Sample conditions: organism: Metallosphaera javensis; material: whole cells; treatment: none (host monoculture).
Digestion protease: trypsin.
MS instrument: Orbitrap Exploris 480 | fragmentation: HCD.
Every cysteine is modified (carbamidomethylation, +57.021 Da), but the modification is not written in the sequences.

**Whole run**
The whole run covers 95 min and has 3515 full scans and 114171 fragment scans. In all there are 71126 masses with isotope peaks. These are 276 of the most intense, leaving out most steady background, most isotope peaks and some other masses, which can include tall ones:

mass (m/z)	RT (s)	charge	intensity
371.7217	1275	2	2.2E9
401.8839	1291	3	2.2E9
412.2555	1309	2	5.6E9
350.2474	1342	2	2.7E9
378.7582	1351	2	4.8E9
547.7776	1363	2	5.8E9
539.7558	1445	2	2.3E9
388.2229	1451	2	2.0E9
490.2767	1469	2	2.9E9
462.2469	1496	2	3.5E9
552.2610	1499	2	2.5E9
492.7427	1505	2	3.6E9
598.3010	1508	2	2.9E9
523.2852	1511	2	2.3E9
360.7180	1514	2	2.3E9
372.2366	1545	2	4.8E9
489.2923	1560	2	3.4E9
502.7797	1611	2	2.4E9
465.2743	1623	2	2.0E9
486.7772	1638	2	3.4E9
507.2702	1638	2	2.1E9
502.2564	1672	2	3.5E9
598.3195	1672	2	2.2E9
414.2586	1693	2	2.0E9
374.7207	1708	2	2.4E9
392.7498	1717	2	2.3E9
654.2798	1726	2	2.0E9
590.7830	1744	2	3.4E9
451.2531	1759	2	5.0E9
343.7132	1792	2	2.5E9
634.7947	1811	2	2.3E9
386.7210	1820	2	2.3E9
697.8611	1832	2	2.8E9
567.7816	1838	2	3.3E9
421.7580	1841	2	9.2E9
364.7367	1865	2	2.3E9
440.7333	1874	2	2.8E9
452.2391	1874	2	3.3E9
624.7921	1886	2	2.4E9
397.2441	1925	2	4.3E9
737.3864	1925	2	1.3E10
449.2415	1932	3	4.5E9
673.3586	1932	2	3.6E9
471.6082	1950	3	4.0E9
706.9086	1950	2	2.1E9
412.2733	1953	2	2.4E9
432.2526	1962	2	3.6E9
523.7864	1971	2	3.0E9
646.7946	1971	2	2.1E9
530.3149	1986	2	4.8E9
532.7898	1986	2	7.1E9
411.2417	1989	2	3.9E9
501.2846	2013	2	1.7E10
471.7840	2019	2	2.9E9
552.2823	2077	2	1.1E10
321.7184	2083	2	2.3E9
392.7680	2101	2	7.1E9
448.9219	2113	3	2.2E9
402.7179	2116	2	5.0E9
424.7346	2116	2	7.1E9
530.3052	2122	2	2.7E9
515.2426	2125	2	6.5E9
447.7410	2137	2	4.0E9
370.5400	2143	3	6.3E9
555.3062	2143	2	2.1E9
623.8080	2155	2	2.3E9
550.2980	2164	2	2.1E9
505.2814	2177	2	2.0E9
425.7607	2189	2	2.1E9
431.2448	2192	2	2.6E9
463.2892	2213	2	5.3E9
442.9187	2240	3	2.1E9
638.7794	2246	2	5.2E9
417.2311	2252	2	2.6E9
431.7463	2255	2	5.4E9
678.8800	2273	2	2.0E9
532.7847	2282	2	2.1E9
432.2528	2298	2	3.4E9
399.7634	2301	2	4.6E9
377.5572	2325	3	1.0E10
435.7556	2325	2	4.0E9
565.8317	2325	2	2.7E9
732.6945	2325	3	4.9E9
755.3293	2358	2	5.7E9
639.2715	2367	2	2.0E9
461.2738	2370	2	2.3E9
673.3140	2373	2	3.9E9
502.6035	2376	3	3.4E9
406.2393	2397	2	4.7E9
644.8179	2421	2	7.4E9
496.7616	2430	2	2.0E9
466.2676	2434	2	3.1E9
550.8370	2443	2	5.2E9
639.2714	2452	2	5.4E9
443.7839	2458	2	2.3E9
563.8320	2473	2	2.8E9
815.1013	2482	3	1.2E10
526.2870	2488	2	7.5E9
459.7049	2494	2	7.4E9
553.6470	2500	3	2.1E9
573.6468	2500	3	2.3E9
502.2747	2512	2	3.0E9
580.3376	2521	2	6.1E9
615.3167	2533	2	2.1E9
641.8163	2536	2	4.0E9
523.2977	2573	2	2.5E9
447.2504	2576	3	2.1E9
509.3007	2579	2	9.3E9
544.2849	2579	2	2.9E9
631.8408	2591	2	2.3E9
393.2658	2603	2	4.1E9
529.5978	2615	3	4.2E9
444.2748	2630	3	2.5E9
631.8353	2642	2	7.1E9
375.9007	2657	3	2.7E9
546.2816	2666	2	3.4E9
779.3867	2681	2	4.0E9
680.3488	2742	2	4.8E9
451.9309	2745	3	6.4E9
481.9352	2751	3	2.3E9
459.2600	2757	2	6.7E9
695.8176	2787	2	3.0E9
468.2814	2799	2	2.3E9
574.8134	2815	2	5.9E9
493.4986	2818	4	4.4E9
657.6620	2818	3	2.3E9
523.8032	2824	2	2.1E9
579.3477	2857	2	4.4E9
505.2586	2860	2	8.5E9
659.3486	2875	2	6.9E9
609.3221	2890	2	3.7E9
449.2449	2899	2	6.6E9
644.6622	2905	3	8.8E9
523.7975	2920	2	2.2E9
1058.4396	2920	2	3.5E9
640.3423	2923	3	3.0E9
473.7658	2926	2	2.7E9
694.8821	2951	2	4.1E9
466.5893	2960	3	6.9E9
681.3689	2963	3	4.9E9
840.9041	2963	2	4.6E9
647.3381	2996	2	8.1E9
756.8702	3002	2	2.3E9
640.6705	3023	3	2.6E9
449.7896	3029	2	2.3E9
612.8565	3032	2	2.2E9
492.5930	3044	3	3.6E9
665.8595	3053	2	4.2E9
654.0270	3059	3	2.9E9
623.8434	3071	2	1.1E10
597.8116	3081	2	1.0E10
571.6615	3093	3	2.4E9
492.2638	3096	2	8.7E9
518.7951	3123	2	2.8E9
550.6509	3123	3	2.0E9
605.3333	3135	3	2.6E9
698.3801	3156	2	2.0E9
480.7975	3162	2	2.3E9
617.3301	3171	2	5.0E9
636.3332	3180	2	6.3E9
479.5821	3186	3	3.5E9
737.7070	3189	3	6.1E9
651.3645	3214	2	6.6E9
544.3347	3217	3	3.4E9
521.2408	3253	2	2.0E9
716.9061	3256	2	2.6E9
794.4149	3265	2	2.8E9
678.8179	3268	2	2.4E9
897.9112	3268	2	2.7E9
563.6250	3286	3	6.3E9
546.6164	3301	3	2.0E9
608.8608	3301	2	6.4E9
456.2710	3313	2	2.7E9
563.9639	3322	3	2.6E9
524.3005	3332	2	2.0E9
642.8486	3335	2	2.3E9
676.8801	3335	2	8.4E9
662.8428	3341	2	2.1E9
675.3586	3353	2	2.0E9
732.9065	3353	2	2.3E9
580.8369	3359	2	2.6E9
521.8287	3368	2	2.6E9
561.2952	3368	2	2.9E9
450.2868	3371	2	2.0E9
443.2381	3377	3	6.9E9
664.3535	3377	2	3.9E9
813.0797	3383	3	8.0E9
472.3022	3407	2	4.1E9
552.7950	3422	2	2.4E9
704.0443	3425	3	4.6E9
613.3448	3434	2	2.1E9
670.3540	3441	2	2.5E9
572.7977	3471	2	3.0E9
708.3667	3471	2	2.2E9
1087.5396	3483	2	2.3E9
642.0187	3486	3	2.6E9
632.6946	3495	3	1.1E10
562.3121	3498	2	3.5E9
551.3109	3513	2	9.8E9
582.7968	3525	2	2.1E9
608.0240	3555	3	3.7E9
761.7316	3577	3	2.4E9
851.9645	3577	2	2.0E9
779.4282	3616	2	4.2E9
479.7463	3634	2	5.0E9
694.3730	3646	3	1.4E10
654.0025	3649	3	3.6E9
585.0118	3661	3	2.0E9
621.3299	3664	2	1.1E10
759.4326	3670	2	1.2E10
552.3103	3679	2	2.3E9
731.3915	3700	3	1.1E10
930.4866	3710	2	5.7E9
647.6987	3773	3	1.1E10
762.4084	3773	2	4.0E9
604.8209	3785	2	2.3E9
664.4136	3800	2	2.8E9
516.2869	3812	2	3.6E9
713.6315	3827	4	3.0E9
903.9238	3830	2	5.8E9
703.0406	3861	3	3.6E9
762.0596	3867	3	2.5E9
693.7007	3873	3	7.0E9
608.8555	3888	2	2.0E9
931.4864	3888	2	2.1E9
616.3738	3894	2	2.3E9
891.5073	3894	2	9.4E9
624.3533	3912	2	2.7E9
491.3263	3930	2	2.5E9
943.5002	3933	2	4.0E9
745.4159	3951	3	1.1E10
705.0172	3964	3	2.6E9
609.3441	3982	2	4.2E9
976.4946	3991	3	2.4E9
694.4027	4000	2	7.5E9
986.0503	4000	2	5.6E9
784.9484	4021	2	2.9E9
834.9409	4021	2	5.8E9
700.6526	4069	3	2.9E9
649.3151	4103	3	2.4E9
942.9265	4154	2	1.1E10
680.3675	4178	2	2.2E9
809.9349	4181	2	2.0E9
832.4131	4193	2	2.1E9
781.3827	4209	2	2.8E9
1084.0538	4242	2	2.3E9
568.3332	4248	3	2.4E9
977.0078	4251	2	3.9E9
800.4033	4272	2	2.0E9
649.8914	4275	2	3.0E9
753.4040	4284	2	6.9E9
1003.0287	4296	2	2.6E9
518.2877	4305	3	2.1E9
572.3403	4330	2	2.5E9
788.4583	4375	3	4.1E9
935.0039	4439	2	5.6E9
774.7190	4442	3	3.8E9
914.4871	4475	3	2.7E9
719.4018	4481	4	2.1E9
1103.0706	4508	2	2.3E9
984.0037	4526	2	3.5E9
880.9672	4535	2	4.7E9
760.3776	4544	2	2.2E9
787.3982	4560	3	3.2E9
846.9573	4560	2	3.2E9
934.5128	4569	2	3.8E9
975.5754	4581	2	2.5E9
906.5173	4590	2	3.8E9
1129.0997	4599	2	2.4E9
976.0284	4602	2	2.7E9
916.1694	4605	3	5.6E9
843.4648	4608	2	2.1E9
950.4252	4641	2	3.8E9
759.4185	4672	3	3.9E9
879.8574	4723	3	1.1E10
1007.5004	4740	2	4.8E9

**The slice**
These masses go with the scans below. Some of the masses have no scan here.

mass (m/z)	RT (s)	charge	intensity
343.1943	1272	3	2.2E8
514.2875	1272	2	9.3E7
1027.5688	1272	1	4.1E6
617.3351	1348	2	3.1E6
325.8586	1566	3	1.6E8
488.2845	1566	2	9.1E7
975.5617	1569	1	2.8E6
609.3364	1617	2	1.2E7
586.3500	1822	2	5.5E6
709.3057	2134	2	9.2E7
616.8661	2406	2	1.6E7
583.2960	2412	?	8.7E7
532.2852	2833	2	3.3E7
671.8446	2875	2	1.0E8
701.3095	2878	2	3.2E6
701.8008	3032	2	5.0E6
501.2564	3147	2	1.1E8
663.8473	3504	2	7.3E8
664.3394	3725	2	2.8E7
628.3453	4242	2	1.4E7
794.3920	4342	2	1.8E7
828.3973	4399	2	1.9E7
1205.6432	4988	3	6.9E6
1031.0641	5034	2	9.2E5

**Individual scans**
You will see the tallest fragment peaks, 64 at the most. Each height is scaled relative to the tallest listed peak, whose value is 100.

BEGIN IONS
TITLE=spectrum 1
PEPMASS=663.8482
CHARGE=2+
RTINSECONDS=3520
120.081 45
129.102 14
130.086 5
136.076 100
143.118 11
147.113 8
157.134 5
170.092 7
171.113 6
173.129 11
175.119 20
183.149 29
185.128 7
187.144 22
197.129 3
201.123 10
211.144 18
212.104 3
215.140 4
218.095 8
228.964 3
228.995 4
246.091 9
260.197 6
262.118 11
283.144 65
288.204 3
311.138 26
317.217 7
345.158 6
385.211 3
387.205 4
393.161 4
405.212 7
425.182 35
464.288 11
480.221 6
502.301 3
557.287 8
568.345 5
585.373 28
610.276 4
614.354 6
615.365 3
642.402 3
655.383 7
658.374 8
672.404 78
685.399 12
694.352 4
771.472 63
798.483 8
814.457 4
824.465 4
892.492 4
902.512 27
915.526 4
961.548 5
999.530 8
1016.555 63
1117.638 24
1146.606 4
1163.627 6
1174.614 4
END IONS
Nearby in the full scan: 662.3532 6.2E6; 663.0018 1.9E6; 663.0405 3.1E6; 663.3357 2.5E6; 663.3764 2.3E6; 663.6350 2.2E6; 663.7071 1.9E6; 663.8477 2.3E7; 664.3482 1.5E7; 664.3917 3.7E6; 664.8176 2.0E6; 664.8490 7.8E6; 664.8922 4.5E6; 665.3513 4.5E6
Leading candidate: YFNMVSPSLIR
ID confidence: 99%
Labelled peaks:
| m/z | ion |
|---|---|
| 175.119 | y(1) |
| 288.204 | y(2) |
| 585.373 | y(5) |
| 672.404 | y(6) |
| 771.472 | y(7) |
| 902.512 | y(8) |
| 1016.555 | y(9) |
| 1163.627 | y(10) |
| 311.138 | b(2) |
| 425.182 | b(3) |
| 568.345 | y(5)-NH3 |
| 655.383 | y(6)-NH3 |
| 999.530 | y(9)-NH3 |
| 1146.606 | y(10)-NH3 |
| 283.144 | a(2) |
| 173.129 | internal SL-CO |
| 201.123 | internal SL |
| 218.095 | internal NM-CO |
| 246.091 | internal NM |
| 262.118 | internal FN |
| 345.158 | internal NMV |
| 385.211 | internal SPSL |
| 393.161 | internal FNM |
| 120.081 | imm. F |
| 136.076 | imm. Y |

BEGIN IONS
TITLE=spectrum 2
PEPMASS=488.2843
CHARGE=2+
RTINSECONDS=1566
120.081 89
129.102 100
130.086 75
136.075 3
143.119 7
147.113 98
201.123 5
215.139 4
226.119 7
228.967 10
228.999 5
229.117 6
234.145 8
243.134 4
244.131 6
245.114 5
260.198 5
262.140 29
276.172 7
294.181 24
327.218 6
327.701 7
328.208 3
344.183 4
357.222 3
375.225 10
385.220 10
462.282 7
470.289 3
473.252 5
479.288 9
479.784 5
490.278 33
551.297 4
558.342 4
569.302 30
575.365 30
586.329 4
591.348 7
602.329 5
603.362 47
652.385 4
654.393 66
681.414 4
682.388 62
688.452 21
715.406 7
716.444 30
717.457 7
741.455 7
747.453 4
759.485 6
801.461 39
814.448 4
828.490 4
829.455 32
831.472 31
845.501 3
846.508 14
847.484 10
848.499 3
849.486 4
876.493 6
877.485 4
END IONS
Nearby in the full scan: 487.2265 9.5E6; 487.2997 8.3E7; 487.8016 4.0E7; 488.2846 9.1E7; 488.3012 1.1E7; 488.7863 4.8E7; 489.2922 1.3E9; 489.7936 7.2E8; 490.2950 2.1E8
Leading candidate: VERPSIFK
ID confidence: 99%
Labelled peaks:
| m/z | ion |
|---|---|
| 147.113 | y(1) |
| 294.181 | y(2) |
| 591.348 | y(5) |
| 747.453 | y(6) |
| 876.493 | y(7) |
| 229.117 | b(2) |
| 385.220 | b(3) |
| 569.302 | b(5) |
| 682.388 | b(6) |
| 829.455 | b(7) |
| 129.102 | y(1)-H2O |
| 130.086 | y(1)-NH3 |
| 276.172 | y(2)-H2O |
| 551.297 | b(5)-H2O |
| 201.123 | a(2) |
| 357.222 | a(3) |
| 654.393 | a(6) |
| 801.461 | a(7) |
| 120.081 | imm. F |

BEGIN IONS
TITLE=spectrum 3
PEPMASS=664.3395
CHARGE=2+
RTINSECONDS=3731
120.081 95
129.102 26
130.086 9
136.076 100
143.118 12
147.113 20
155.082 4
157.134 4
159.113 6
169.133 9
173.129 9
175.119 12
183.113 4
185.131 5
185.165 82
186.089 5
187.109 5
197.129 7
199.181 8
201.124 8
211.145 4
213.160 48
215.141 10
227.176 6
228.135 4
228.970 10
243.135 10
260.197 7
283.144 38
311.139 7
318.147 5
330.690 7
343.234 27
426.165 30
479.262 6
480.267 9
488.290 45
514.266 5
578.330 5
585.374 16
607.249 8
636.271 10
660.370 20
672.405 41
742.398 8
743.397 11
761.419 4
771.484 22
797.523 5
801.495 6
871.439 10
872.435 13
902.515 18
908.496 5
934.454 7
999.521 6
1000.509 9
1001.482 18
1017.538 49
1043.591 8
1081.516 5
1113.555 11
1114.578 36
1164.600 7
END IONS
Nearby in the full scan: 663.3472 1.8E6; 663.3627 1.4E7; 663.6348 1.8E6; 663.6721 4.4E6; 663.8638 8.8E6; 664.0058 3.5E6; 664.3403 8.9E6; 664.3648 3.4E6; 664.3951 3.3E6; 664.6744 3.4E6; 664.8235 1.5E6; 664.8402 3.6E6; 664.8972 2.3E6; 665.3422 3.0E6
Relative to scan 1, this peptide measures about 0.98 Da heavier. The peaks in common include scan 1's b(2), y(1), y(5), y(6), y(7) and y(8). Moved by the same mass: that scan's b(3) to 426.165, y(9) to 1017.538, y(10) to 1164.600.
Leading candidate: YFN[Deamidated]MVSPSLIR
ID confidence: 99%
Labelled peaks:
| m/z | ion |
|---|---|
| 175.119 | y(1) |
| 585.374 | y(5) |
| 672.405 | y(6) |
| 771.484 | y(7) |
| 902.515 | y(8) |
| 1017.538 | y(9) |
| 1164.600 | y(10) |
| 311.139 | b(2) |
| 426.165 | b(3) |
| 999.521 | y(9)-H2O |
| 1000.509 | y(9)-NH3 |
| 283.144 | a(2) |
| 159.113 | internal VS-CO |
| 173.129 | internal SL-CO |
| 183.113 | internal SL-H2O |
| 187.109 | internal VS |
| 199.181 | internal LI-CO |
| 201.124 | internal SL |
| 227.176 | internal LI |
| 318.147 | internal MVS |
| 120.081 | imm. F |
| 136.076 | imm. Y |

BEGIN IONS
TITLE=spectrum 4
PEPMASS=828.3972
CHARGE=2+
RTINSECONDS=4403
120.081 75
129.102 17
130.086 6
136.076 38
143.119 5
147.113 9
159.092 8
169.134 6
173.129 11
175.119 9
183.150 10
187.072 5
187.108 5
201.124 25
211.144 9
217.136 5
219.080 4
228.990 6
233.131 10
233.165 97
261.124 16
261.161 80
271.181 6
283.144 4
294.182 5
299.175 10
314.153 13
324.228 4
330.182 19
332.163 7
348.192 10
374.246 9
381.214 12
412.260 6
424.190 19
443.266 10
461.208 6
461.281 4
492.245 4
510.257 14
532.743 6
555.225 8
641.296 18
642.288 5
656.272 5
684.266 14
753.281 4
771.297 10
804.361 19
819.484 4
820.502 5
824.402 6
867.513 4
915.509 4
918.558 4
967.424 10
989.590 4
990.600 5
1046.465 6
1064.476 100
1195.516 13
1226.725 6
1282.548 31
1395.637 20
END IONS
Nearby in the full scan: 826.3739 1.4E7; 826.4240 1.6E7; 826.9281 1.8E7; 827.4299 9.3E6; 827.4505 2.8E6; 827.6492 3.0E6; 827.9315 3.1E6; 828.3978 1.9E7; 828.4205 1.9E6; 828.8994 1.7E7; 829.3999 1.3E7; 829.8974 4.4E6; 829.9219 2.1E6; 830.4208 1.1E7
Leading candidate: IFLSMPYYMESFK
ID confidence: 99%
Labelled peaks:
| m/z | ion |
|---|---|
| 147.113 | y(1) |
| 294.182 | y(2) |
| 381.214 | y(3) |
| 510.257 | y(4) |
| 641.296 | y(5) |
| 804.361 | y(6) |
| 967.424 | y(7) |
| 1064.476 | y(8) |
| 532.743 | y(8)++ |
| 1195.516 | y(9) |
| 1282.548 | y(10) |
| 1395.637 | y(11) |
| 261.161 | b(2) |
| 374.246 | b(3) |
| 461.281 | b(4) |
| 129.102 | y(1)-H2O |
| 130.086 | y(1)-NH3 |
| 492.245 | y(4)-H2O |
| 1046.465 | y(8)-H2O |
| 443.266 | b(4)-H2O |
| 233.165 | a(2) |
| 173.129 | internal LS-CO |
| 201.124 | internal LS |
| 219.080 | internal SM |
| 233.131 | internal PY-CO |
| 261.124 | internal PY |
| 314.153 | internal LSM-H2O |
| 330.182 | internal FLS-H2O |
| 332.163 | internal LSM |
| 348.192 | internal FLS |
| 424.190 | internal PYY |
| 555.225 | internal MPYY |
| 684.266 | internal PYYME |
| 120.081 | imm. F |
| 136.076 | imm. Y |

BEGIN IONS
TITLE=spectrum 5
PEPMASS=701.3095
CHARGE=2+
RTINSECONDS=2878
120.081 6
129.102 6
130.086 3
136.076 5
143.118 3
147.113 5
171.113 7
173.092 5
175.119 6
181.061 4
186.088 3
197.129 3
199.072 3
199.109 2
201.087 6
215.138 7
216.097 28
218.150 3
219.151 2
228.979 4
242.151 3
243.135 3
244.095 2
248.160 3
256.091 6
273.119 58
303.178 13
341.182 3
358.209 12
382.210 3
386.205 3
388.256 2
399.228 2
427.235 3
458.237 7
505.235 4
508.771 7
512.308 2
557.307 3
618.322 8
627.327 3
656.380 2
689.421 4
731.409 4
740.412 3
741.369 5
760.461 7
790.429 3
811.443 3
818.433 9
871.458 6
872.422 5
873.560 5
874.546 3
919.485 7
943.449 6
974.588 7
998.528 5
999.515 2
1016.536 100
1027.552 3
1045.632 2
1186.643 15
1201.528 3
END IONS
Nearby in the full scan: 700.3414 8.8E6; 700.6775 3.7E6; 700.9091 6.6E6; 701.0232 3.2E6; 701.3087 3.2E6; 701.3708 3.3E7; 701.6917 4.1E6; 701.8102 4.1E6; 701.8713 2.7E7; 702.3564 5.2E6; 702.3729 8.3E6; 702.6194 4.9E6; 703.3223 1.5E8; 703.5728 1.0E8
Leading candidate: AEEEAMSNAFFR
ID confidence: 90%
Labelled peaks:
| m/z | ion |
|---|---|
| 175.119 | y(1) |
| 741.369 | y(6) |
| 943.449 | y(8) |
| 1201.528 | y(10) |
| 201.087 | b(2) |
| 173.092 | a(2) |
| 120.081 | imm. F |
Probably co-isolated: SQGLPTTVISDAGR (2+), giving b(2) 216.097, b(3) 273.119, y(3) 303.178, b(4) 386.205, y(5) 505.235, y(6) 618.322, y(8) 818.433, y(9) 919.485, y(10) 1016.536, y(12) 1186.643

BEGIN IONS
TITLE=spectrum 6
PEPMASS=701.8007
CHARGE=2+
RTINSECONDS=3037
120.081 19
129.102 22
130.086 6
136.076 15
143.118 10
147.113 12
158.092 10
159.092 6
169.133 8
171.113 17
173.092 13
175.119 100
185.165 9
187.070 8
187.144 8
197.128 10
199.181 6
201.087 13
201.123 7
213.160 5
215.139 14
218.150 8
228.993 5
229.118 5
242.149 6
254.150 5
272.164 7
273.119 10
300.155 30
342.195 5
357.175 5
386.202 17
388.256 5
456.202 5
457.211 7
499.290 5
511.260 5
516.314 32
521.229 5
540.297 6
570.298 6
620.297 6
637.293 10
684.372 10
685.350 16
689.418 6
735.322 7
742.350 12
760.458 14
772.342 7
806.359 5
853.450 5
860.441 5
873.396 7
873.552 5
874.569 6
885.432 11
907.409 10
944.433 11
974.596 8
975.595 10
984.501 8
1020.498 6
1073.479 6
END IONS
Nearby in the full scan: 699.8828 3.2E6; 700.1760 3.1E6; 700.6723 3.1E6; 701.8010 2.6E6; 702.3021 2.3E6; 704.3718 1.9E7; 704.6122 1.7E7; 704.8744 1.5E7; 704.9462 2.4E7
Compared with scan 5, the neutral mass is about 0.98 Da heavier. Recurring here: that scan's b(2) and y(1). Shifted by that mass: scan 5's y(6) to 742.350, y(8) to 944.433.
Leading candidate: AEEEAMSN[Deamidated]AFFR
ID confidence: 95%
Labelled peaks:
| m/z | ion |
|---|---|
| 175.119 | y(1) |
| 540.297 | y(4) |
| 742.350 | y(6) |
| 873.396 | y(7) |
| 944.433 | y(8) |
| 1073.479 | y(9) |
| 201.087 | b(2) |
| 158.092 | y(1)-NH3 |
| 173.092 | a(2) |
| 120.081 | imm. F |

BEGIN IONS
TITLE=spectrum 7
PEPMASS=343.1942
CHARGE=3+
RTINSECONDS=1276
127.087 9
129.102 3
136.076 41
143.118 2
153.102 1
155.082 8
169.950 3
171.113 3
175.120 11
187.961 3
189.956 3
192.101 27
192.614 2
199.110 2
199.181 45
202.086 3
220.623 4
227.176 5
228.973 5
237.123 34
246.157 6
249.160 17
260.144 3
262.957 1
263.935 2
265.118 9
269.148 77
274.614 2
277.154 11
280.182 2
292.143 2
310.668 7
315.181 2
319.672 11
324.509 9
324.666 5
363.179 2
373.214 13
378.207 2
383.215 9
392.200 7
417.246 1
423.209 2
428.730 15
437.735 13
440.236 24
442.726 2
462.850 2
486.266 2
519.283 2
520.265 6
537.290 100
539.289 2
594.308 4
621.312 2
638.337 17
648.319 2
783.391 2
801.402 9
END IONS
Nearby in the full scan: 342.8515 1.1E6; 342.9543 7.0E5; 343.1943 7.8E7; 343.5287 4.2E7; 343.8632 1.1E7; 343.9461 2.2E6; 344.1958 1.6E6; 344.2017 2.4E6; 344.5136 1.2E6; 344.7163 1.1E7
Leading candidate: IIYTPGHAR
ID confidence: 99%
Labelled peaks:
| m/z | ion |
|---|---|
| 175.120 | y(1) |
| 246.157 | y(2) |
| 383.215 | y(3) |
| 440.236 | y(4) |
| 220.623 | y(4)++ |
| 537.290 | y(5) |
| 269.148 | y(5)++ |
| 638.337 | y(6) |
| 319.672 | y(6)++ |
| 801.402 | y(7) |
| 227.176 | b(2) |
| 423.209 | y(4)-NH3 |
| 520.265 | y(5)-NH3 |
| 621.312 | y(6)-NH3 |
| 310.668 | y(6)-H2O++ |
| 783.391 | y(7)-H2O |
| 392.200 | y(7)-H2O++ |
| 199.181 | a(2) |
| 127.087 | internal PG-CO |
| 155.082 | internal PG |
| 171.113 | internal TP-CO |
| 199.110 | internal TP |
| 237.123 | internal YT-CO |
| 249.160 | internal IY-CO |
| 265.118 | internal YT |
| 277.154 | internal IY |
| 292.143 | internal PGH |
| 363.179 | internal PGHA |
| 136.076 | imm. Y |

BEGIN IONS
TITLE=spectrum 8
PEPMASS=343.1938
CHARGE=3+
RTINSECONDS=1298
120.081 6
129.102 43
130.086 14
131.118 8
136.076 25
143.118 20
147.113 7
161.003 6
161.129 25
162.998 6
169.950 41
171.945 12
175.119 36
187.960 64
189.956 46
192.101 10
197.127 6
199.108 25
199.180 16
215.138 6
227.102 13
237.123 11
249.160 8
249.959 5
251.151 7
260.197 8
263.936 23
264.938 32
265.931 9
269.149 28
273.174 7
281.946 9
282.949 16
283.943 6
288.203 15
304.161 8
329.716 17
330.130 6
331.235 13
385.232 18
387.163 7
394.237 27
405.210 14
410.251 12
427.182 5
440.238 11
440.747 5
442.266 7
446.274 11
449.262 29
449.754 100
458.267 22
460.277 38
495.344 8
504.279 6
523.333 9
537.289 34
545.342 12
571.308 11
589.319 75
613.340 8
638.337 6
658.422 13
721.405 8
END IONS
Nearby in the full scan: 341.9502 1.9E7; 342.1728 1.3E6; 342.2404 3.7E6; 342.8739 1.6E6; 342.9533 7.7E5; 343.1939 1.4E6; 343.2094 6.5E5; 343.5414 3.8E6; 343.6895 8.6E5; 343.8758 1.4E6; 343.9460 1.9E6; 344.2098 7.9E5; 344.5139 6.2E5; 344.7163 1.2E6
The same precursor as scan 7 and at about the same time. Recurring here: scan 7's y(1), y(4), y(5), y(5)++ and y(6).
Leading candidate: IIYTPGHAR
ID confidence: 90%
Labelled peaks:
| m/z | ion |
|---|---|
| 175.119 | y(1) |
| 440.238 | y(4) |
| 537.289 | y(5) |
| 269.149 | y(5)++ |
| 638.337 | y(6) |
| 199.180 | a(2) |
| 136.076 | imm. Y |

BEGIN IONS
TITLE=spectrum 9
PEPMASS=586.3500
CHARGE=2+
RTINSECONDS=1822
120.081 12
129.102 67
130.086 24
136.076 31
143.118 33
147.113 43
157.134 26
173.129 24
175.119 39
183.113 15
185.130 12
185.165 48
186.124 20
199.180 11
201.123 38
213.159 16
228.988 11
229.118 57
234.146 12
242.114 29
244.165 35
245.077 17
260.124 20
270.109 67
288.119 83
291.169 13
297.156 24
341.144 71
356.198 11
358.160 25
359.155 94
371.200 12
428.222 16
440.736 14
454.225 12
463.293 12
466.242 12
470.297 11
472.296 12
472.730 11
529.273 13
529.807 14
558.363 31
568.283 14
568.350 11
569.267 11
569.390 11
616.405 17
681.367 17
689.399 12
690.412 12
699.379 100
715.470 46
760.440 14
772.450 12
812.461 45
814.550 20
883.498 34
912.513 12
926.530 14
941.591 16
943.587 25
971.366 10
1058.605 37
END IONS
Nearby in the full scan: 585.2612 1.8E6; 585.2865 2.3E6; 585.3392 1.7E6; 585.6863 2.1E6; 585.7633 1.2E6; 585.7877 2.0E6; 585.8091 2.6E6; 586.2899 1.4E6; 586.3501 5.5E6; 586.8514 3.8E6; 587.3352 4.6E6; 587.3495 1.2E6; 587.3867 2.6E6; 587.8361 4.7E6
Leading candidate: IDEVVEKLVK
ID confidence: 99%
Labelled peaks:
| m/z | ion |
|---|---|
| 147.113 | y(1) |
| 616.405 | y(5) |
| 715.470 | y(6) |
| 814.550 | y(7) |
| 943.587 | y(8) |
| 472.296 | y(8)++ |
| 1058.605 | y(9) |
| 529.807 | y(9)++ |
| 229.118 | b(2) |
| 358.160 | b(3) |
| 926.530 | b(8) |
| 129.102 | y(1)-H2O |
| 130.086 | y(1)-NH3 |
| 463.293 | y(8)-H2O++ |
| 201.123 | a(2) |
| 470.297 | internal VEKL |

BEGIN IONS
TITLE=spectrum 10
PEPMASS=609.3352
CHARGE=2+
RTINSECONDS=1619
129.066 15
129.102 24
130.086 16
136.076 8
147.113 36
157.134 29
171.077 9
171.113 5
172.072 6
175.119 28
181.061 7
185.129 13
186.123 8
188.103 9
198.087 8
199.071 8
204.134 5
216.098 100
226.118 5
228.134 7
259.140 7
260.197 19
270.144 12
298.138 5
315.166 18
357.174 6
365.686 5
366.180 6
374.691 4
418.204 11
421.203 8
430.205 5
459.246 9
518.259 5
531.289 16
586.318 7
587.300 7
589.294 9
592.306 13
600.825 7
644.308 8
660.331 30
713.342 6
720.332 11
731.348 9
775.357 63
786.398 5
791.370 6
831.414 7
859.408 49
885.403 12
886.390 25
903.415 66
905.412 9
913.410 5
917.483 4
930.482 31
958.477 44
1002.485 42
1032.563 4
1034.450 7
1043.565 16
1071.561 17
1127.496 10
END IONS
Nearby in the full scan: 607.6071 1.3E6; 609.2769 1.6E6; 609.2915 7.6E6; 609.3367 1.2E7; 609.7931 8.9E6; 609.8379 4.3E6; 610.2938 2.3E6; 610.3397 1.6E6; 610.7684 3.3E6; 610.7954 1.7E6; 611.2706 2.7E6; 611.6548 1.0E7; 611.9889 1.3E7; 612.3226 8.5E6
Leading candidate: RMGEIGSQVIK
ID confidence: 99%
Labelled peaks:
| m/z | ion |
|---|---|
| 147.113 | y(1) |
| 260.197 | y(2) |
| 531.289 | y(10)++ |
| 587.300 | b(5) |
| 644.308 | b(6) |
| 731.348 | b(7) |
| 366.180 | b(7)++ |
| 859.408 | b(8) |
| 430.205 | b(8)++ |
| 958.477 | b(9) |
| 1071.561 | b(10) |
| 129.102 | y(1)-H2O |
| 130.086 | y(1)-NH3 |
| 1043.565 | y(10)-H2O |
| 713.342 | b(7)-H2O |
| 357.174 | b(7)-H2O++ |
| 421.203 | b(8)-H2O++ |
| 831.414 | a(8) |
| 930.482 | a(9) |
| 600.825 | precursor-NH3++ |
| 315.166 | internal SQV |

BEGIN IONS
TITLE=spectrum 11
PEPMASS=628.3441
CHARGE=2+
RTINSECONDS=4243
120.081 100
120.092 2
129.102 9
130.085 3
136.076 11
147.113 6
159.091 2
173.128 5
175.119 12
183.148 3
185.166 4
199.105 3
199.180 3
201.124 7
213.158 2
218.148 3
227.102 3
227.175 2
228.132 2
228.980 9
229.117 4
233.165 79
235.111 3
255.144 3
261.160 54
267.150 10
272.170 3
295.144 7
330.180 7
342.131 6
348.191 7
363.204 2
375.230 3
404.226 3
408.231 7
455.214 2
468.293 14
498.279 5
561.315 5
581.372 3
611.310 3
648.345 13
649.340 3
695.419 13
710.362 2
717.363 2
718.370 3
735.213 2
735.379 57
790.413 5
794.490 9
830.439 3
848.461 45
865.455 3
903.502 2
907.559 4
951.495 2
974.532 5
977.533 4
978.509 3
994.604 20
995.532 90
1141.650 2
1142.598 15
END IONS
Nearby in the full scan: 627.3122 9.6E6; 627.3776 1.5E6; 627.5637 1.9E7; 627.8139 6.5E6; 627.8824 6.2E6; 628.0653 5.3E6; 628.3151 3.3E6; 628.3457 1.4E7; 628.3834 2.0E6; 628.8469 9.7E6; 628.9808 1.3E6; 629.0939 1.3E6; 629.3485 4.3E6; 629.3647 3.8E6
Leading candidate: IFFLSSWTVR
ID confidence: 99%
Labelled peaks:
| m/z | ion |
|---|---|
| 175.119 | y(1) |
| 561.315 | y(4) |
| 648.345 | y(5) |
| 735.379 | y(6) |
| 848.461 | y(7) |
| 995.532 | y(8) |
| 1142.598 | y(9) |
| 261.160 | b(2) |
| 408.231 | b(3) |
| 717.363 | y(6)-H2O |
| 978.509 | y(8)-NH3 |
| 233.165 | a(2) |
| 173.128 | internal LS-CO |
| 201.124 | internal LS |
| 267.150 | internal FF-CO |
| 295.144 | internal FF |
| 120.081 | imm. F |
| 159.091 | imm. W |
Probably co-isolated: LFSLVNIPVPR (2+), giving y(2) 272.170, b(3) 348.191, y(4) 468.293, y(6) 695.419, y(7) 794.490, y(9) 994.604

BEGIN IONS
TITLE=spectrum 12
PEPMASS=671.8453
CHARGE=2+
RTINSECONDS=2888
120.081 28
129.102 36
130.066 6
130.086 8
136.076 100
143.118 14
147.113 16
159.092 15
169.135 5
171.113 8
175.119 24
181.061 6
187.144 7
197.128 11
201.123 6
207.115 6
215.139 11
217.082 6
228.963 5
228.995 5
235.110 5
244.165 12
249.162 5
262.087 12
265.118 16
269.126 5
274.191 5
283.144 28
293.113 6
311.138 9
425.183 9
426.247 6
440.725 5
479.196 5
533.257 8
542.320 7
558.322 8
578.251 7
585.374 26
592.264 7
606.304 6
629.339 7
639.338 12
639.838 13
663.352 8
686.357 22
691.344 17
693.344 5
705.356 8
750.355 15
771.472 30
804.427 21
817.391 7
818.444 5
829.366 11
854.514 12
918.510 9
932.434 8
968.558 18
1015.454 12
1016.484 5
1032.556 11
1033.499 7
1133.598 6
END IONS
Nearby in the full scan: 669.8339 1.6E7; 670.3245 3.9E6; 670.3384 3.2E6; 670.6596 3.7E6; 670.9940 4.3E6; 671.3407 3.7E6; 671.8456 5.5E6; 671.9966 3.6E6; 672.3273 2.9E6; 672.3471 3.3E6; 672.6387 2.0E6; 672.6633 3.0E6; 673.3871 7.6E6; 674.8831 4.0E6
Compared with scan 1, this peptide measures about 15.99 Da heavier. The peaks in common include scan 1's b(2), b(3), y(1), y(5) and y(7). Shifted by that mass: that scan's y(8) to 918.510, y(9) to 1032.556.
Leading candidate: YFNM[Oxidation]VSPSLIR
ID confidence: 99%
Labelled peaks:
| m/z | ion |
|---|---|
| 175.119 | y(1) |
| 585.374 | y(5) |
| 771.472 | y(7) |
| 918.510 | y(8) |
| 1032.556 | y(9) |
| 311.138 | b(2) |
| 425.183 | b(3) |
| 854.514 | y(8)-CH4SO |
| 968.558 | y(9)-CH4SO |
| 283.144 | a(2) |
| 120.081 | imm. F |
| 136.076 | imm. Y |

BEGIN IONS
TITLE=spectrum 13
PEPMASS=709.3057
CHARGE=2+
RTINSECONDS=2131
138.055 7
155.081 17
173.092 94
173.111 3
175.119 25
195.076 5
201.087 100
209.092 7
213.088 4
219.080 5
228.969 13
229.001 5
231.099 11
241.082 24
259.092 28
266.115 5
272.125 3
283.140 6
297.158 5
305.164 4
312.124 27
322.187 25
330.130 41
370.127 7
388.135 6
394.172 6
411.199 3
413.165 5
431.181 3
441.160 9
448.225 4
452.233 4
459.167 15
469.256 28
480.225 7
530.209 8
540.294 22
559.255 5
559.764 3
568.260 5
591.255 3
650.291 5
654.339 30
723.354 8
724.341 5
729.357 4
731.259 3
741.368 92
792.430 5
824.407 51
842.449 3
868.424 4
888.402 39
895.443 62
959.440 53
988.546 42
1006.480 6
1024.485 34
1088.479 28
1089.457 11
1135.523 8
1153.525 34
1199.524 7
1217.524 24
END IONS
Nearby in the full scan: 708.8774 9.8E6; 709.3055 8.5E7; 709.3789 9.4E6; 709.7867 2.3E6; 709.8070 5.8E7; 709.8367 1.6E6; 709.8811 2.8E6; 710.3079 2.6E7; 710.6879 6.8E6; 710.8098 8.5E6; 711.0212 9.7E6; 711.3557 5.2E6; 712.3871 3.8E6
Compared with scan 5, this peptide measures about 15.99 Da heavier. The peaks in common include scan 5's b(2), y(1) and y(6). Shifted by that mass: scan 5's y(8) to 959.440, y(10) to 1217.524.
Leading candidate: AEEEAM[Oxidation]SNAFFR
ID confidence: 99%
Labelled peaks:
| m/z | ion |
|---|---|
| 175.119 | y(1) |
| 322.187 | y(2) |
| 469.256 | y(3) |
| 540.294 | y(4) |
| 654.339 | y(5) |
| 741.368 | y(6) |
| 888.402 | y(7) |
| 959.440 | y(8) |
| 480.225 | y(8)++ |
| 1088.479 | y(9) |
| 1217.524 | y(10) |
| 201.087 | b(2) |
| 330.130 | b(3) |
| 459.167 | b(4) |
| 530.209 | b(5) |
| 305.164 | y(2)-NH3 |
| 452.233 | y(3)-NH3 |
| 723.354 | y(6)-H2O |
| 724.341 | y(6)-NH3 |
| 824.407 | y(7)-CH4SO |
| 895.443 | y(8)-CH4SO |
| 448.225 | y(8)-CH4SO++ |
| 1024.485 | y(9)-CH4SO |
| 1153.525 | y(10)-CH4SO |
| 1199.524 | y(10)-H2O |
| 441.160 | b(4)-H2O |
| 173.092 | a(2) |
| 219.080 | internal AM[Oxidation] |
| 231.099 | internal EE-CO |
| 241.082 | internal EE-H2O |
| 259.092 | internal EE |
| 370.127 | internal EEE-H2O |
| 388.135 | internal EEE |

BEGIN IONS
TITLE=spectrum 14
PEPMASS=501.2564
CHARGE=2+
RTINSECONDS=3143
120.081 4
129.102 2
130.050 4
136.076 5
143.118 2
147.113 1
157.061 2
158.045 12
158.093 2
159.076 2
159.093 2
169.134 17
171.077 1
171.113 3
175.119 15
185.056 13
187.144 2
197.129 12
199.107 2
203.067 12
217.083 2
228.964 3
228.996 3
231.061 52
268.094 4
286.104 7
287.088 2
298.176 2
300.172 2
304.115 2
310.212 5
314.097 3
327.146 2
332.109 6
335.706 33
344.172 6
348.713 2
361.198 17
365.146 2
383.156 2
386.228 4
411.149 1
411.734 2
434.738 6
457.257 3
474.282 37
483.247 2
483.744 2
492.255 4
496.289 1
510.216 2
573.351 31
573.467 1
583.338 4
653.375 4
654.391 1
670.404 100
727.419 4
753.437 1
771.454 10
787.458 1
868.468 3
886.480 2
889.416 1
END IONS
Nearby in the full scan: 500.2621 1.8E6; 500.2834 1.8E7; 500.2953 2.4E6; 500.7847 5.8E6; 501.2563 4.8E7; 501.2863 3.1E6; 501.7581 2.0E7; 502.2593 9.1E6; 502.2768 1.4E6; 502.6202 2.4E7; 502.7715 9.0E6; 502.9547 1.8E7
Leading candidate: DDTPVIWR
ID confidence: 99%
Labelled peaks:
| m/z | ion |
|---|---|
| 175.119 | y(1) |
| 361.198 | y(2) |
| 474.282 | y(3) |
| 573.351 | y(4) |
| 670.404 | y(5) |
| 335.706 | y(5)++ |
| 771.454 | y(6) |
| 386.228 | y(6)++ |
| 886.480 | y(7) |
| 231.061 | b(2) |
| 332.109 | b(3) |
| 158.093 | y(1)-NH3 |
| 344.172 | y(2)-NH3 |
| 457.257 | y(3)-NH3 |
| 653.375 | y(5)-NH3 |
| 753.437 | y(6)-H2O |
| 868.468 | y(7)-H2O |
| 434.738 | y(7)-H2O++ |
| 314.097 | b(3)-H2O |
| 411.149 | b(4)-H2O |
| 510.216 | b(5)-H2O |
| 203.067 | a(2) |
| 304.115 | a(3) |
| 492.255 | precursor-H2O++ |
| 169.134 | internal PV-CO |
| 171.113 | internal TP-CO |
| 197.129 | internal PV |
| 199.107 | internal TP |
| 217.083 | internal DT |
| 298.176 | internal TPV |
| 300.172 | internal IW |
| 310.212 | internal PVI |
| 496.289 | internal PVIW |
| 159.093 | imm. W |

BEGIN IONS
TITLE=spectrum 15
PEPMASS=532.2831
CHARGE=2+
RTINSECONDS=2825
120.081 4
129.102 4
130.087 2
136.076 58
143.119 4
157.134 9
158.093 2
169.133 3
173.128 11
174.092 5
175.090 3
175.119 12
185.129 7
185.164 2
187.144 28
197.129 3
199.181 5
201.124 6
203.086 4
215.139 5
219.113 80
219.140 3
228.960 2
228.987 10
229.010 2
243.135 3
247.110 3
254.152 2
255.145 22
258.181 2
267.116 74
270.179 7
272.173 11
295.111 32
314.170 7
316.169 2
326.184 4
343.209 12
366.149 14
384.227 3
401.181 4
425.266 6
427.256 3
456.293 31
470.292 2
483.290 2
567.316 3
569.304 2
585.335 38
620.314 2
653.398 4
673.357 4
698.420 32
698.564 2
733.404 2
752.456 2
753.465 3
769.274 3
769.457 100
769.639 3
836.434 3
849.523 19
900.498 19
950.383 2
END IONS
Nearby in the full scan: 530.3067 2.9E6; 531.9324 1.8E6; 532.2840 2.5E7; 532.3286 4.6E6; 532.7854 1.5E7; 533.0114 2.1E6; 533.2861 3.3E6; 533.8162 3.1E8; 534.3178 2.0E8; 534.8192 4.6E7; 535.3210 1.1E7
Leading candidate: YMALELAPR
ID confidence: 99%
Labelled peaks:
| m/z | ion |
|---|---|
| 175.119 | y(1) |
| 272.173 | y(2) |
| 343.209 | y(3) |
| 456.293 | y(4) |
| 585.335 | y(5) |
| 698.420 | y(6) |
| 769.457 | y(7) |
| 900.498 | y(8) |
| 295.111 | b(2) |
| 366.149 | b(3) |
| 158.093 | y(1)-NH3 |
| 255.145 | y(2)-NH3 |
| 326.184 | y(3)-NH3 |
| 267.116 | a(2) |
| 157.134 | internal AL-CO |
| 175.090 | internal MA-CO |
| 185.129 | internal AL |
| 203.086 | internal MA |
| 215.139 | internal LE-CO |
| 243.135 | internal LE |
| 314.170 | internal ALE |
| 316.169 | internal MAL |
| 427.256 | internal ALEL |
| 136.076 | imm. Y |

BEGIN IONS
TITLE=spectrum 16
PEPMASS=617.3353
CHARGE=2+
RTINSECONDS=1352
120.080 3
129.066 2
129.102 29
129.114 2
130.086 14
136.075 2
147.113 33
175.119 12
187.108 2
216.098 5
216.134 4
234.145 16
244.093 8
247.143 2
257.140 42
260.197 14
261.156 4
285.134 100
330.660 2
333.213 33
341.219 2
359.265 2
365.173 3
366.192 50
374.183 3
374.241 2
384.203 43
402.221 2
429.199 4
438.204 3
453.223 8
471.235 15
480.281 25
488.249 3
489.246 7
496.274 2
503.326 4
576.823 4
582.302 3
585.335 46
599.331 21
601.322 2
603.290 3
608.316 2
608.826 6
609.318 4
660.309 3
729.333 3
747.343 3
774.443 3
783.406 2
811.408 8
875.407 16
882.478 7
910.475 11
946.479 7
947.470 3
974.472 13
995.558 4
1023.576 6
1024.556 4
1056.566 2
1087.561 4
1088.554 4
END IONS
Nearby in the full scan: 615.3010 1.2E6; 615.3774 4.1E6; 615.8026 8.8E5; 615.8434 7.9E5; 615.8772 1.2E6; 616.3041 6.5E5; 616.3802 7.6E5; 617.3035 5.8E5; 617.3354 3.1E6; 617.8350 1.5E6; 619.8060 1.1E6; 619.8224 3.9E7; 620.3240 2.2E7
Compared with scan 10, the neutral mass is about 16.00 Da heavier. Shared peaks include that scan's y(1) and y(2). Shifted by that mass, divided by the ion's charge: scan 10's b(5) to 603.290, b(6) to 660.309, b(7) to 747.343, b(7)++ to 374.183, b(8) to 875.407.
Leading candidate: RM[Oxidation]GEIGSQVIK
ID confidence: 99%
Labelled peaks:
| m/z | ion |
|---|---|
| 147.113 | y(1) |
| 260.197 | y(2) |
| 359.265 | y(3) |
| 603.290 | b(5) |
| 660.309 | b(6) |
| 330.660 | b(6)++ |
| 747.343 | b(7) |
| 374.183 | b(7)++ |
| 875.407 | b(8) |
| 438.204 | b(8)++ |
| 974.472 | b(9) |
| 1087.561 | b(10) |
| 129.102 | y(1)-H2O |
| 130.086 | y(1)-NH3 |
| 729.333 | b(7)-H2O |
| 365.173 | b(7)-H2O++ |
| 811.408 | b(8)-CH4SO |
| 429.199 | b(8)-H2O++ |
| 910.475 | b(9)-CH4SO |
| 129.114 | a(1) |
| 946.479 | a(9) |
| 585.335 | precursor-CH4SO++ |
| 608.826 | precursor-NH3++ |

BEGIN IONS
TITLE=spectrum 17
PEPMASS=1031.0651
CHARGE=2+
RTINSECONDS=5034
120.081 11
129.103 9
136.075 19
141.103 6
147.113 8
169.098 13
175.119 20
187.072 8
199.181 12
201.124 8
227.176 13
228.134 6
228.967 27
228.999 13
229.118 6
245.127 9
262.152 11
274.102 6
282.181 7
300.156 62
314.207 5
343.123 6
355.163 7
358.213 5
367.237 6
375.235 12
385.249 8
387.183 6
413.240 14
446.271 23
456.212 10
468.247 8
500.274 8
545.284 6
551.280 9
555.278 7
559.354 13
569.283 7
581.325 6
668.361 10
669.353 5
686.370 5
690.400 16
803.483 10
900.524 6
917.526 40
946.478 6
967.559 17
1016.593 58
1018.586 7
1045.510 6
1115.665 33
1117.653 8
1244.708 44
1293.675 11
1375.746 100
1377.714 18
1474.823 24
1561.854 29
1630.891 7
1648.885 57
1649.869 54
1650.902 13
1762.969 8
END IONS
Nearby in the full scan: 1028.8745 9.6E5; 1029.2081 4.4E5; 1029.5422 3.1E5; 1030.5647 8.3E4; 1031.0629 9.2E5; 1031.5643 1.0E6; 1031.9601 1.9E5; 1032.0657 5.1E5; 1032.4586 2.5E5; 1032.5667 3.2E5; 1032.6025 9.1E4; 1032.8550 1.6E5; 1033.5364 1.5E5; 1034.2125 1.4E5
Leading candidate: ADLISAVM[Oxidation]EVVNLMLALSR
ID confidence: 90%
Labelled peaks:
| m/z | ion |
|---|---|
| 175.119 | y(1) |
| 262.152 | y(2) |
| 375.235 | y(3) |
| 446.271 | y(4) |
| 559.354 | y(5) |
| 690.400 | y(6) |
| 803.483 | y(7) |
| 917.526 | y(8) |
| 1016.593 | y(9) |
| 1115.665 | y(10) |
| 1244.708 | y(11) |
| 1561.854 | y(14) |
| 1648.885 | y(15) |
| 187.072 | b(2) |
| 300.156 | b(3) |
| 413.240 | b(4) |
| 500.274 | b(5) |
| 245.127 | y(2)-NH3 |
| 358.213 | y(3)-NH3 |
| 1630.891 | y(15)-H2O |
| 199.181 | internal LI-CO |
| 201.124 | internal IS |
| 227.176 | internal LI |
| 228.134 | internal NL |
| 229.118 | internal DL |
| 314.207 | internal LIS |

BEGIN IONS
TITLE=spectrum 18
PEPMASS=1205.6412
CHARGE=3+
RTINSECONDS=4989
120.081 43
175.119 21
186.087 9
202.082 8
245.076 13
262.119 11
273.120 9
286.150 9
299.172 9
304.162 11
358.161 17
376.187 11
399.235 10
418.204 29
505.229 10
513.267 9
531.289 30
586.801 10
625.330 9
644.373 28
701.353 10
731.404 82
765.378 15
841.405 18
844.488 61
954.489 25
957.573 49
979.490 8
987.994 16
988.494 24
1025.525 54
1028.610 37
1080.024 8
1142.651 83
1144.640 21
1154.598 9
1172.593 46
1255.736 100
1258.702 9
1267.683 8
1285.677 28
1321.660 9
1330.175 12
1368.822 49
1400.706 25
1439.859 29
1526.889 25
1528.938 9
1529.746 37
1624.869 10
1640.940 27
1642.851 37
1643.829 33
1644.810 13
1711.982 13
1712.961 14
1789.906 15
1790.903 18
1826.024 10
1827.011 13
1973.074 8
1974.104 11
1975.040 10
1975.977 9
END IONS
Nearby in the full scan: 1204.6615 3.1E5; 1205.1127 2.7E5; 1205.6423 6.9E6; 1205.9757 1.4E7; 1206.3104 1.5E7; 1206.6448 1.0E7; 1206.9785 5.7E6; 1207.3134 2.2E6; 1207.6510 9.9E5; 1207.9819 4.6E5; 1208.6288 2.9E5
Leading candidate: ERLPESELAFLDEIFNANSAILNALLSLLNER
ID confidence: 99%
Labelled peaks:
| m/z | ion |
|---|---|
| 175.119 | y(1) |
| 304.162 | y(2) |
| 418.204 | y(3) |
| 531.289 | y(4) |
| 644.373 | y(5) |
| 731.404 | y(6) |
| 844.488 | y(7) |
| 957.573 | y(8) |
| 1028.610 | y(9) |
| 1142.651 | y(10) |
| 1255.736 | y(11) |
| 1368.822 | y(12) |
| 1439.859 | y(13) |
| 1526.889 | y(14) |
| 1640.940 | y(15) |
| 1711.982 | y(16) |
| 1826.024 | y(17) |
| 1973.074 | y(18) |
| 286.150 | b(2) |
| 399.235 | b(3) |
| 625.330 | b(5) |
| 841.405 | b(7) |
| 954.489 | b(8) |
| 1025.525 | b(9) |
| 513.267 | b(9)++ |
| 1172.593 | b(10) |
| 586.801 | b(10)++ |
| 1285.677 | b(11) |
| 1400.706 | b(12) |
| 1529.746 | b(13) |
| 765.378 | b(13)++ |
| 1789.906 | b(15) |
| 987.994 | b(17)++ |
| 1080.024 | b(19)-NH3++ |
| 186.087 | internal NA |
| 202.082 | internal NS |
| 245.076 | internal DE |
| 262.119 | internal FN |
| 273.120 | internal ANS |
| 299.172 | internal LNA |
| 358.161 | internal LDE |
| 376.187 | internal FLD |
| 505.229 | internal FLDE |
| 120.081 | imm. F |
| 988.494 | b(17)++ isotope |
| 1790.903 | b(15) isotope |

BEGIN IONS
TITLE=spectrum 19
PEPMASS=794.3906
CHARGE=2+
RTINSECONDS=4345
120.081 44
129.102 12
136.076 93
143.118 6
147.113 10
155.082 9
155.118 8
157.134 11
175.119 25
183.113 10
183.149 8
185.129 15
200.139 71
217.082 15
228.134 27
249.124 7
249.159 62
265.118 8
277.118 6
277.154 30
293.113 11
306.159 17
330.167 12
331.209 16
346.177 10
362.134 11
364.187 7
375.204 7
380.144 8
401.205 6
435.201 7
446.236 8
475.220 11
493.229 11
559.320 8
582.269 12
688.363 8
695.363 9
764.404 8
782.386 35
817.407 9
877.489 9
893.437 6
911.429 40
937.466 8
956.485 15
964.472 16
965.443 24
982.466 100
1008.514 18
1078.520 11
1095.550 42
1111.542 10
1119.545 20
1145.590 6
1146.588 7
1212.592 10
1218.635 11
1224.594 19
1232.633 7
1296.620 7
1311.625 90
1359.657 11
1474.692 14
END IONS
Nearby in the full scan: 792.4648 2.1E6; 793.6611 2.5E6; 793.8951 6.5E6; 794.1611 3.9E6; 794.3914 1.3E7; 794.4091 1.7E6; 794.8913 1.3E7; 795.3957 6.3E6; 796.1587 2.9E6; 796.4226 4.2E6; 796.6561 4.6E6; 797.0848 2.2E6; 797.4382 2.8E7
Leading candidate: IYSEIAESLFEMR
ID confidence: 99%
Labelled peaks:
| m/z | ion |
|---|---|
| 175.119 | y(1) |
| 306.159 | y(2) |
| 435.201 | y(3) |
| 582.269 | y(4) |
| 782.386 | y(6) |
| 911.429 | y(7) |
| 982.466 | y(8) |
| 1095.550 | y(9) |
| 1224.594 | y(10) |
| 1311.625 | y(11) |
| 1474.692 | y(12) |
| 277.154 | b(2) |
| 364.187 | b(3) |
| 493.229 | b(4) |
| 965.443 | y(8)-NH3 |
| 1078.520 | y(9)-NH3 |
| 346.177 | b(3)-H2O |
| 475.220 | b(4)-H2O |
| 249.159 | a(2) |
| 157.134 | internal IA-CO |
| 185.129 | internal IA |
| 217.082 | internal SE |
| 249.124 | internal FE-CO |
| 277.118 | internal FE |
| 330.167 | internal SEI |
| 362.134 | internal YSE-H2O |
| 380.144 | internal YSE |
| 401.205 | internal SEIA |
| 120.081 | imm. F |
| 136.076 | imm. Y |

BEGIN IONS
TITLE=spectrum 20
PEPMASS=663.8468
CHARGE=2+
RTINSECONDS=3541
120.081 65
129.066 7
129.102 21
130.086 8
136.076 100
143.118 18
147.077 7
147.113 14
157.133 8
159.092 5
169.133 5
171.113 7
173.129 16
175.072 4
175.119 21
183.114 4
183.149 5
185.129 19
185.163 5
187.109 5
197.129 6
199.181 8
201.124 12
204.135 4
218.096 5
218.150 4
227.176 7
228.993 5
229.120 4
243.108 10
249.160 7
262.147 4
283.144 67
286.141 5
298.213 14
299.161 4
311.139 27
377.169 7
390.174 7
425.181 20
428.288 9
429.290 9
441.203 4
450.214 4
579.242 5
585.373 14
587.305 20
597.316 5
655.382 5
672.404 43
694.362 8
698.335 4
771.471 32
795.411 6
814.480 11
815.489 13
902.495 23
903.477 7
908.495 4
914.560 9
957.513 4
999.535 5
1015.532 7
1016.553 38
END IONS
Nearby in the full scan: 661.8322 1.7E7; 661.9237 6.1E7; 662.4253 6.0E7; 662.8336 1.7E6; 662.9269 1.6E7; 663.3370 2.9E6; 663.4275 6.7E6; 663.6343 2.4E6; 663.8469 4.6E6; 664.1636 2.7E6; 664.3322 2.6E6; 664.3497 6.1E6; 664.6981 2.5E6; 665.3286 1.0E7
Same precursor as scan 1 and at about the same time. Recurring here: that scan's b(2), b(3), y(1), y(5), y(6), y(7) and y(9).
Leading candidate: YFNMVSPSLIR
ID confidence: 99%
Labelled peaks:
| m/z | ion |
|---|---|
| 175.119 | y(1) |
| 585.373 | y(5) |
| 672.404 | y(6) |
| 771.471 | y(7) |
| 1016.553 | y(9) |
| 311.139 | b(2) |
| 425.181 | b(3) |
| 655.382 | y(6)-NH3 |
| 999.535 | y(9)-NH3 |
| 283.144 | a(2) |
| 173.129 | internal SL-CO |
| 183.114 | internal SL-H2O |
| 187.109 | internal VS |
| 199.181 | internal LI-CO |
| 201.124 | internal SL |
| 227.176 | internal LI |
| 120.081 | imm. F |
| 136.076 | imm. Y |

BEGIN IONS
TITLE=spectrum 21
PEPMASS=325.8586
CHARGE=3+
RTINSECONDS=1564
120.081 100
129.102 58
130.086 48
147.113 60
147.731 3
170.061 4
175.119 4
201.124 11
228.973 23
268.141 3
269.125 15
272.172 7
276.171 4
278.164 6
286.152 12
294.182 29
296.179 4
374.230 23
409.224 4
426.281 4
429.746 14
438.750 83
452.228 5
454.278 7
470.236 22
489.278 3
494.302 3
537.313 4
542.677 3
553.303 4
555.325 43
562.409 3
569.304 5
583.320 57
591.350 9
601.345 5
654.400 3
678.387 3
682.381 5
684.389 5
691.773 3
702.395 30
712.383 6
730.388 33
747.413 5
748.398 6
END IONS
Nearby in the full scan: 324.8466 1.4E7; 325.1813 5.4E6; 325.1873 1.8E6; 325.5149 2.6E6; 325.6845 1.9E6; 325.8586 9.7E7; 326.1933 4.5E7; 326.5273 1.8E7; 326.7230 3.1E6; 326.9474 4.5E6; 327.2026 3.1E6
The same neutral mass as scan 2, in a different charge state and at about the same time. The peaks in common include scan 2's b(5), y(1), y(2) and y(5).
Leading candidate: VERPSIFK
ID confidence: 99%
Labelled peaks:
| m/z | ion |
|---|---|
| 147.113 | y(1) |
| 294.182 | y(2) |
| 494.302 | y(4) |
| 591.350 | y(5) |
| 296.179 | y(5)++ |
| 374.230 | y(6)++ |
| 438.750 | y(7)++ |
| 569.304 | b(5) |
| 129.102 | y(1)-H2O |
| 130.086 | y(1)-NH3 |
| 276.171 | y(2)-H2O |
| 429.746 | y(7)-H2O++ |
| 201.124 | a(2) |
| 268.141 | internal ER-H2O |
| 286.152 | internal ER |
| 454.278 | internal RPSI |
| 470.236 | internal ERPS |
| 120.081 | imm. F |

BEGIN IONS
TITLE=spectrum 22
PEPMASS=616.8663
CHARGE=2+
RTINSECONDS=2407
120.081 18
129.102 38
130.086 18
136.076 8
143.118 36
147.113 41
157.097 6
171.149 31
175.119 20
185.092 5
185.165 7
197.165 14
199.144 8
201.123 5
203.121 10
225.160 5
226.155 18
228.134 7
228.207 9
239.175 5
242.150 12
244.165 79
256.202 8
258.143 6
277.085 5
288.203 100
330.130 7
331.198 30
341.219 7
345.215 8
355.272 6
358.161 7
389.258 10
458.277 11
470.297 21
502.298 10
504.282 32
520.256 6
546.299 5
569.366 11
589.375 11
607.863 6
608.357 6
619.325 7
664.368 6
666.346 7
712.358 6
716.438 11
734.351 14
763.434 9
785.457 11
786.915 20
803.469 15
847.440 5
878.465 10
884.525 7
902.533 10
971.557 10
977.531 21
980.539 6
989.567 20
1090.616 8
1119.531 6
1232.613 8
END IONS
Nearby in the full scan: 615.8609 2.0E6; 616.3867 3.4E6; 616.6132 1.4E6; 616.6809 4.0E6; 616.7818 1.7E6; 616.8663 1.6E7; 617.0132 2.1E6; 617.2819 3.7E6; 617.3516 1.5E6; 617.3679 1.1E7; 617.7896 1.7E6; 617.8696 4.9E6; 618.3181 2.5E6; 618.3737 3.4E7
Leading candidate: K[Methyl]IVDVFSVSPK
ID confidence: 90%
Labelled peaks:
| m/z | ion |
|---|---|
| 147.113 | y(1) |
| 244.165 | y(2) |
| 331.198 | y(3) |
| 664.368 | y(6) |
| 763.434 | y(7) |
| 878.465 | y(8) |
| 977.531 | y(9) |
| 1090.616 | y(10) |
| 256.202 | b(2) |
| 355.272 | b(3) |
| 470.297 | b(4) |
| 569.366 | b(5) |
| 716.438 | b(6) |
| 803.469 | b(7) |
| 902.533 | b(8) |
| 989.567 | b(9) |
| 129.102 | y(1)-H2O |
| 130.086 | y(1)-NH3 |
| 226.155 | y(2)-H2O |
| 239.175 | b(2)-NH3 |
| 785.457 | b(7)-H2O |
| 884.525 | b(8)-H2O |
| 971.557 | b(9)-H2O |
| 228.207 | a(2) |
| 607.863 | precursor-H2O++ |
| 608.357 | precursor-NH3++ |
| 157.097 | internal SP-CO |
| 185.092 | internal SP |
| 120.081 | imm. F |

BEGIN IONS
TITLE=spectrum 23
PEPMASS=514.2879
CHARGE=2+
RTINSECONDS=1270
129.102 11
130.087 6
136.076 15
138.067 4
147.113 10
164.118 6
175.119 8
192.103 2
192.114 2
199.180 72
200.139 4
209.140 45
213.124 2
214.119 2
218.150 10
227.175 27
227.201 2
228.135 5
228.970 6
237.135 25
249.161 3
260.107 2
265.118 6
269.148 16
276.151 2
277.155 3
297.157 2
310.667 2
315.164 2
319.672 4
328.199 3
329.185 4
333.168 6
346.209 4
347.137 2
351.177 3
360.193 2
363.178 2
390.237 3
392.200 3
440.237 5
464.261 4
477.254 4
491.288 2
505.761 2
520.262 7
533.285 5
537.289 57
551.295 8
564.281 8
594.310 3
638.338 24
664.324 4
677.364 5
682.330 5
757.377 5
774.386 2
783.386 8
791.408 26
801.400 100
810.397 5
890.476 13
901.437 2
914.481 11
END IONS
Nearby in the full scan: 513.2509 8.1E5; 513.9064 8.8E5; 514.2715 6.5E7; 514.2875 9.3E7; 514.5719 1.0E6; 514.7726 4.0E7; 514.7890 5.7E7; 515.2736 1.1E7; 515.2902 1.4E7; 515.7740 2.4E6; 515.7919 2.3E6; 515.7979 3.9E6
Same neutral mass as scan 7, in a different charge state and at about the same time. The peaks in common include scan 7's b(2), y(1), y(4), y(5), y(5)++, y(6), y(6)++ and y(7).
Leading candidate: IIYTPGHAR
ID confidence: 99%
Labelled peaks:
| m/z | ion |
|---|---|
| 175.119 | y(1) |
| 440.237 | y(4) |
| 537.289 | y(5) |
| 269.148 | y(5)++ |
| 638.338 | y(6) |
| 319.672 | y(6)++ |
| 801.400 | y(7) |
| 914.481 | y(8) |
| 227.175 | b(2) |
| 390.237 | b(3) |
| 491.288 | b(4) |
| 520.262 | y(5)-NH3 |
| 310.667 | y(6)-H2O++ |
| 783.386 | y(7)-H2O |
| 392.200 | y(7)-H2O++ |
| 199.180 | a(2) |
| 249.161 | internal IY-CO |
| 265.118 | internal YT |
| 277.155 | internal IY |
| 363.178 | internal PGHA |
| 136.076 | imm. Y |

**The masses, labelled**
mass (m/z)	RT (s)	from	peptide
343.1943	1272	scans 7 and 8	IIYTPGHAR
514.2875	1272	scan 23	IIYTPGHAR
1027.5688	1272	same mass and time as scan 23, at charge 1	IIYTPGHAR
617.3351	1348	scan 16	RM[Oxidation]GEIGSQVIK
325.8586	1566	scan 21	VERPSIFK
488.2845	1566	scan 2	VERPSIFK
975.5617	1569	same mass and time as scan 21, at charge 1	VERPSIFK
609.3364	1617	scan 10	RMGEIGSQVIK
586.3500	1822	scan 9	IDEVVEKLVK
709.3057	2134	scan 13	AEEEAM[Oxidation]SNAFFR
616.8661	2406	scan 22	K[Methyl]IVDVFSVSPK
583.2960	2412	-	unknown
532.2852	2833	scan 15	YMALELAPR
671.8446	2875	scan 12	YFNM[Oxidation]VSPSLIR
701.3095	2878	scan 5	AEEEAMSNAFFR
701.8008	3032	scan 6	AEEEAMSN[Deamidated]AFFR
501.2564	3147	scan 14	DDTPVIWR
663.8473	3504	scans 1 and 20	YFNMVSPSLIR
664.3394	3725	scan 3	YFN[Deamidated]MVSPSLIR
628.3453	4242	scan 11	IFFLSSWTVR
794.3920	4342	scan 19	IYSEIAESLFEMR
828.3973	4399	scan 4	IFLSMPYYMESFK
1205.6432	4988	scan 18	ERLPESELAFLDEIFNANSAILNALLSLLNER
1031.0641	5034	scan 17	ADLISAVM[Oxidation]EVVNLMLALSR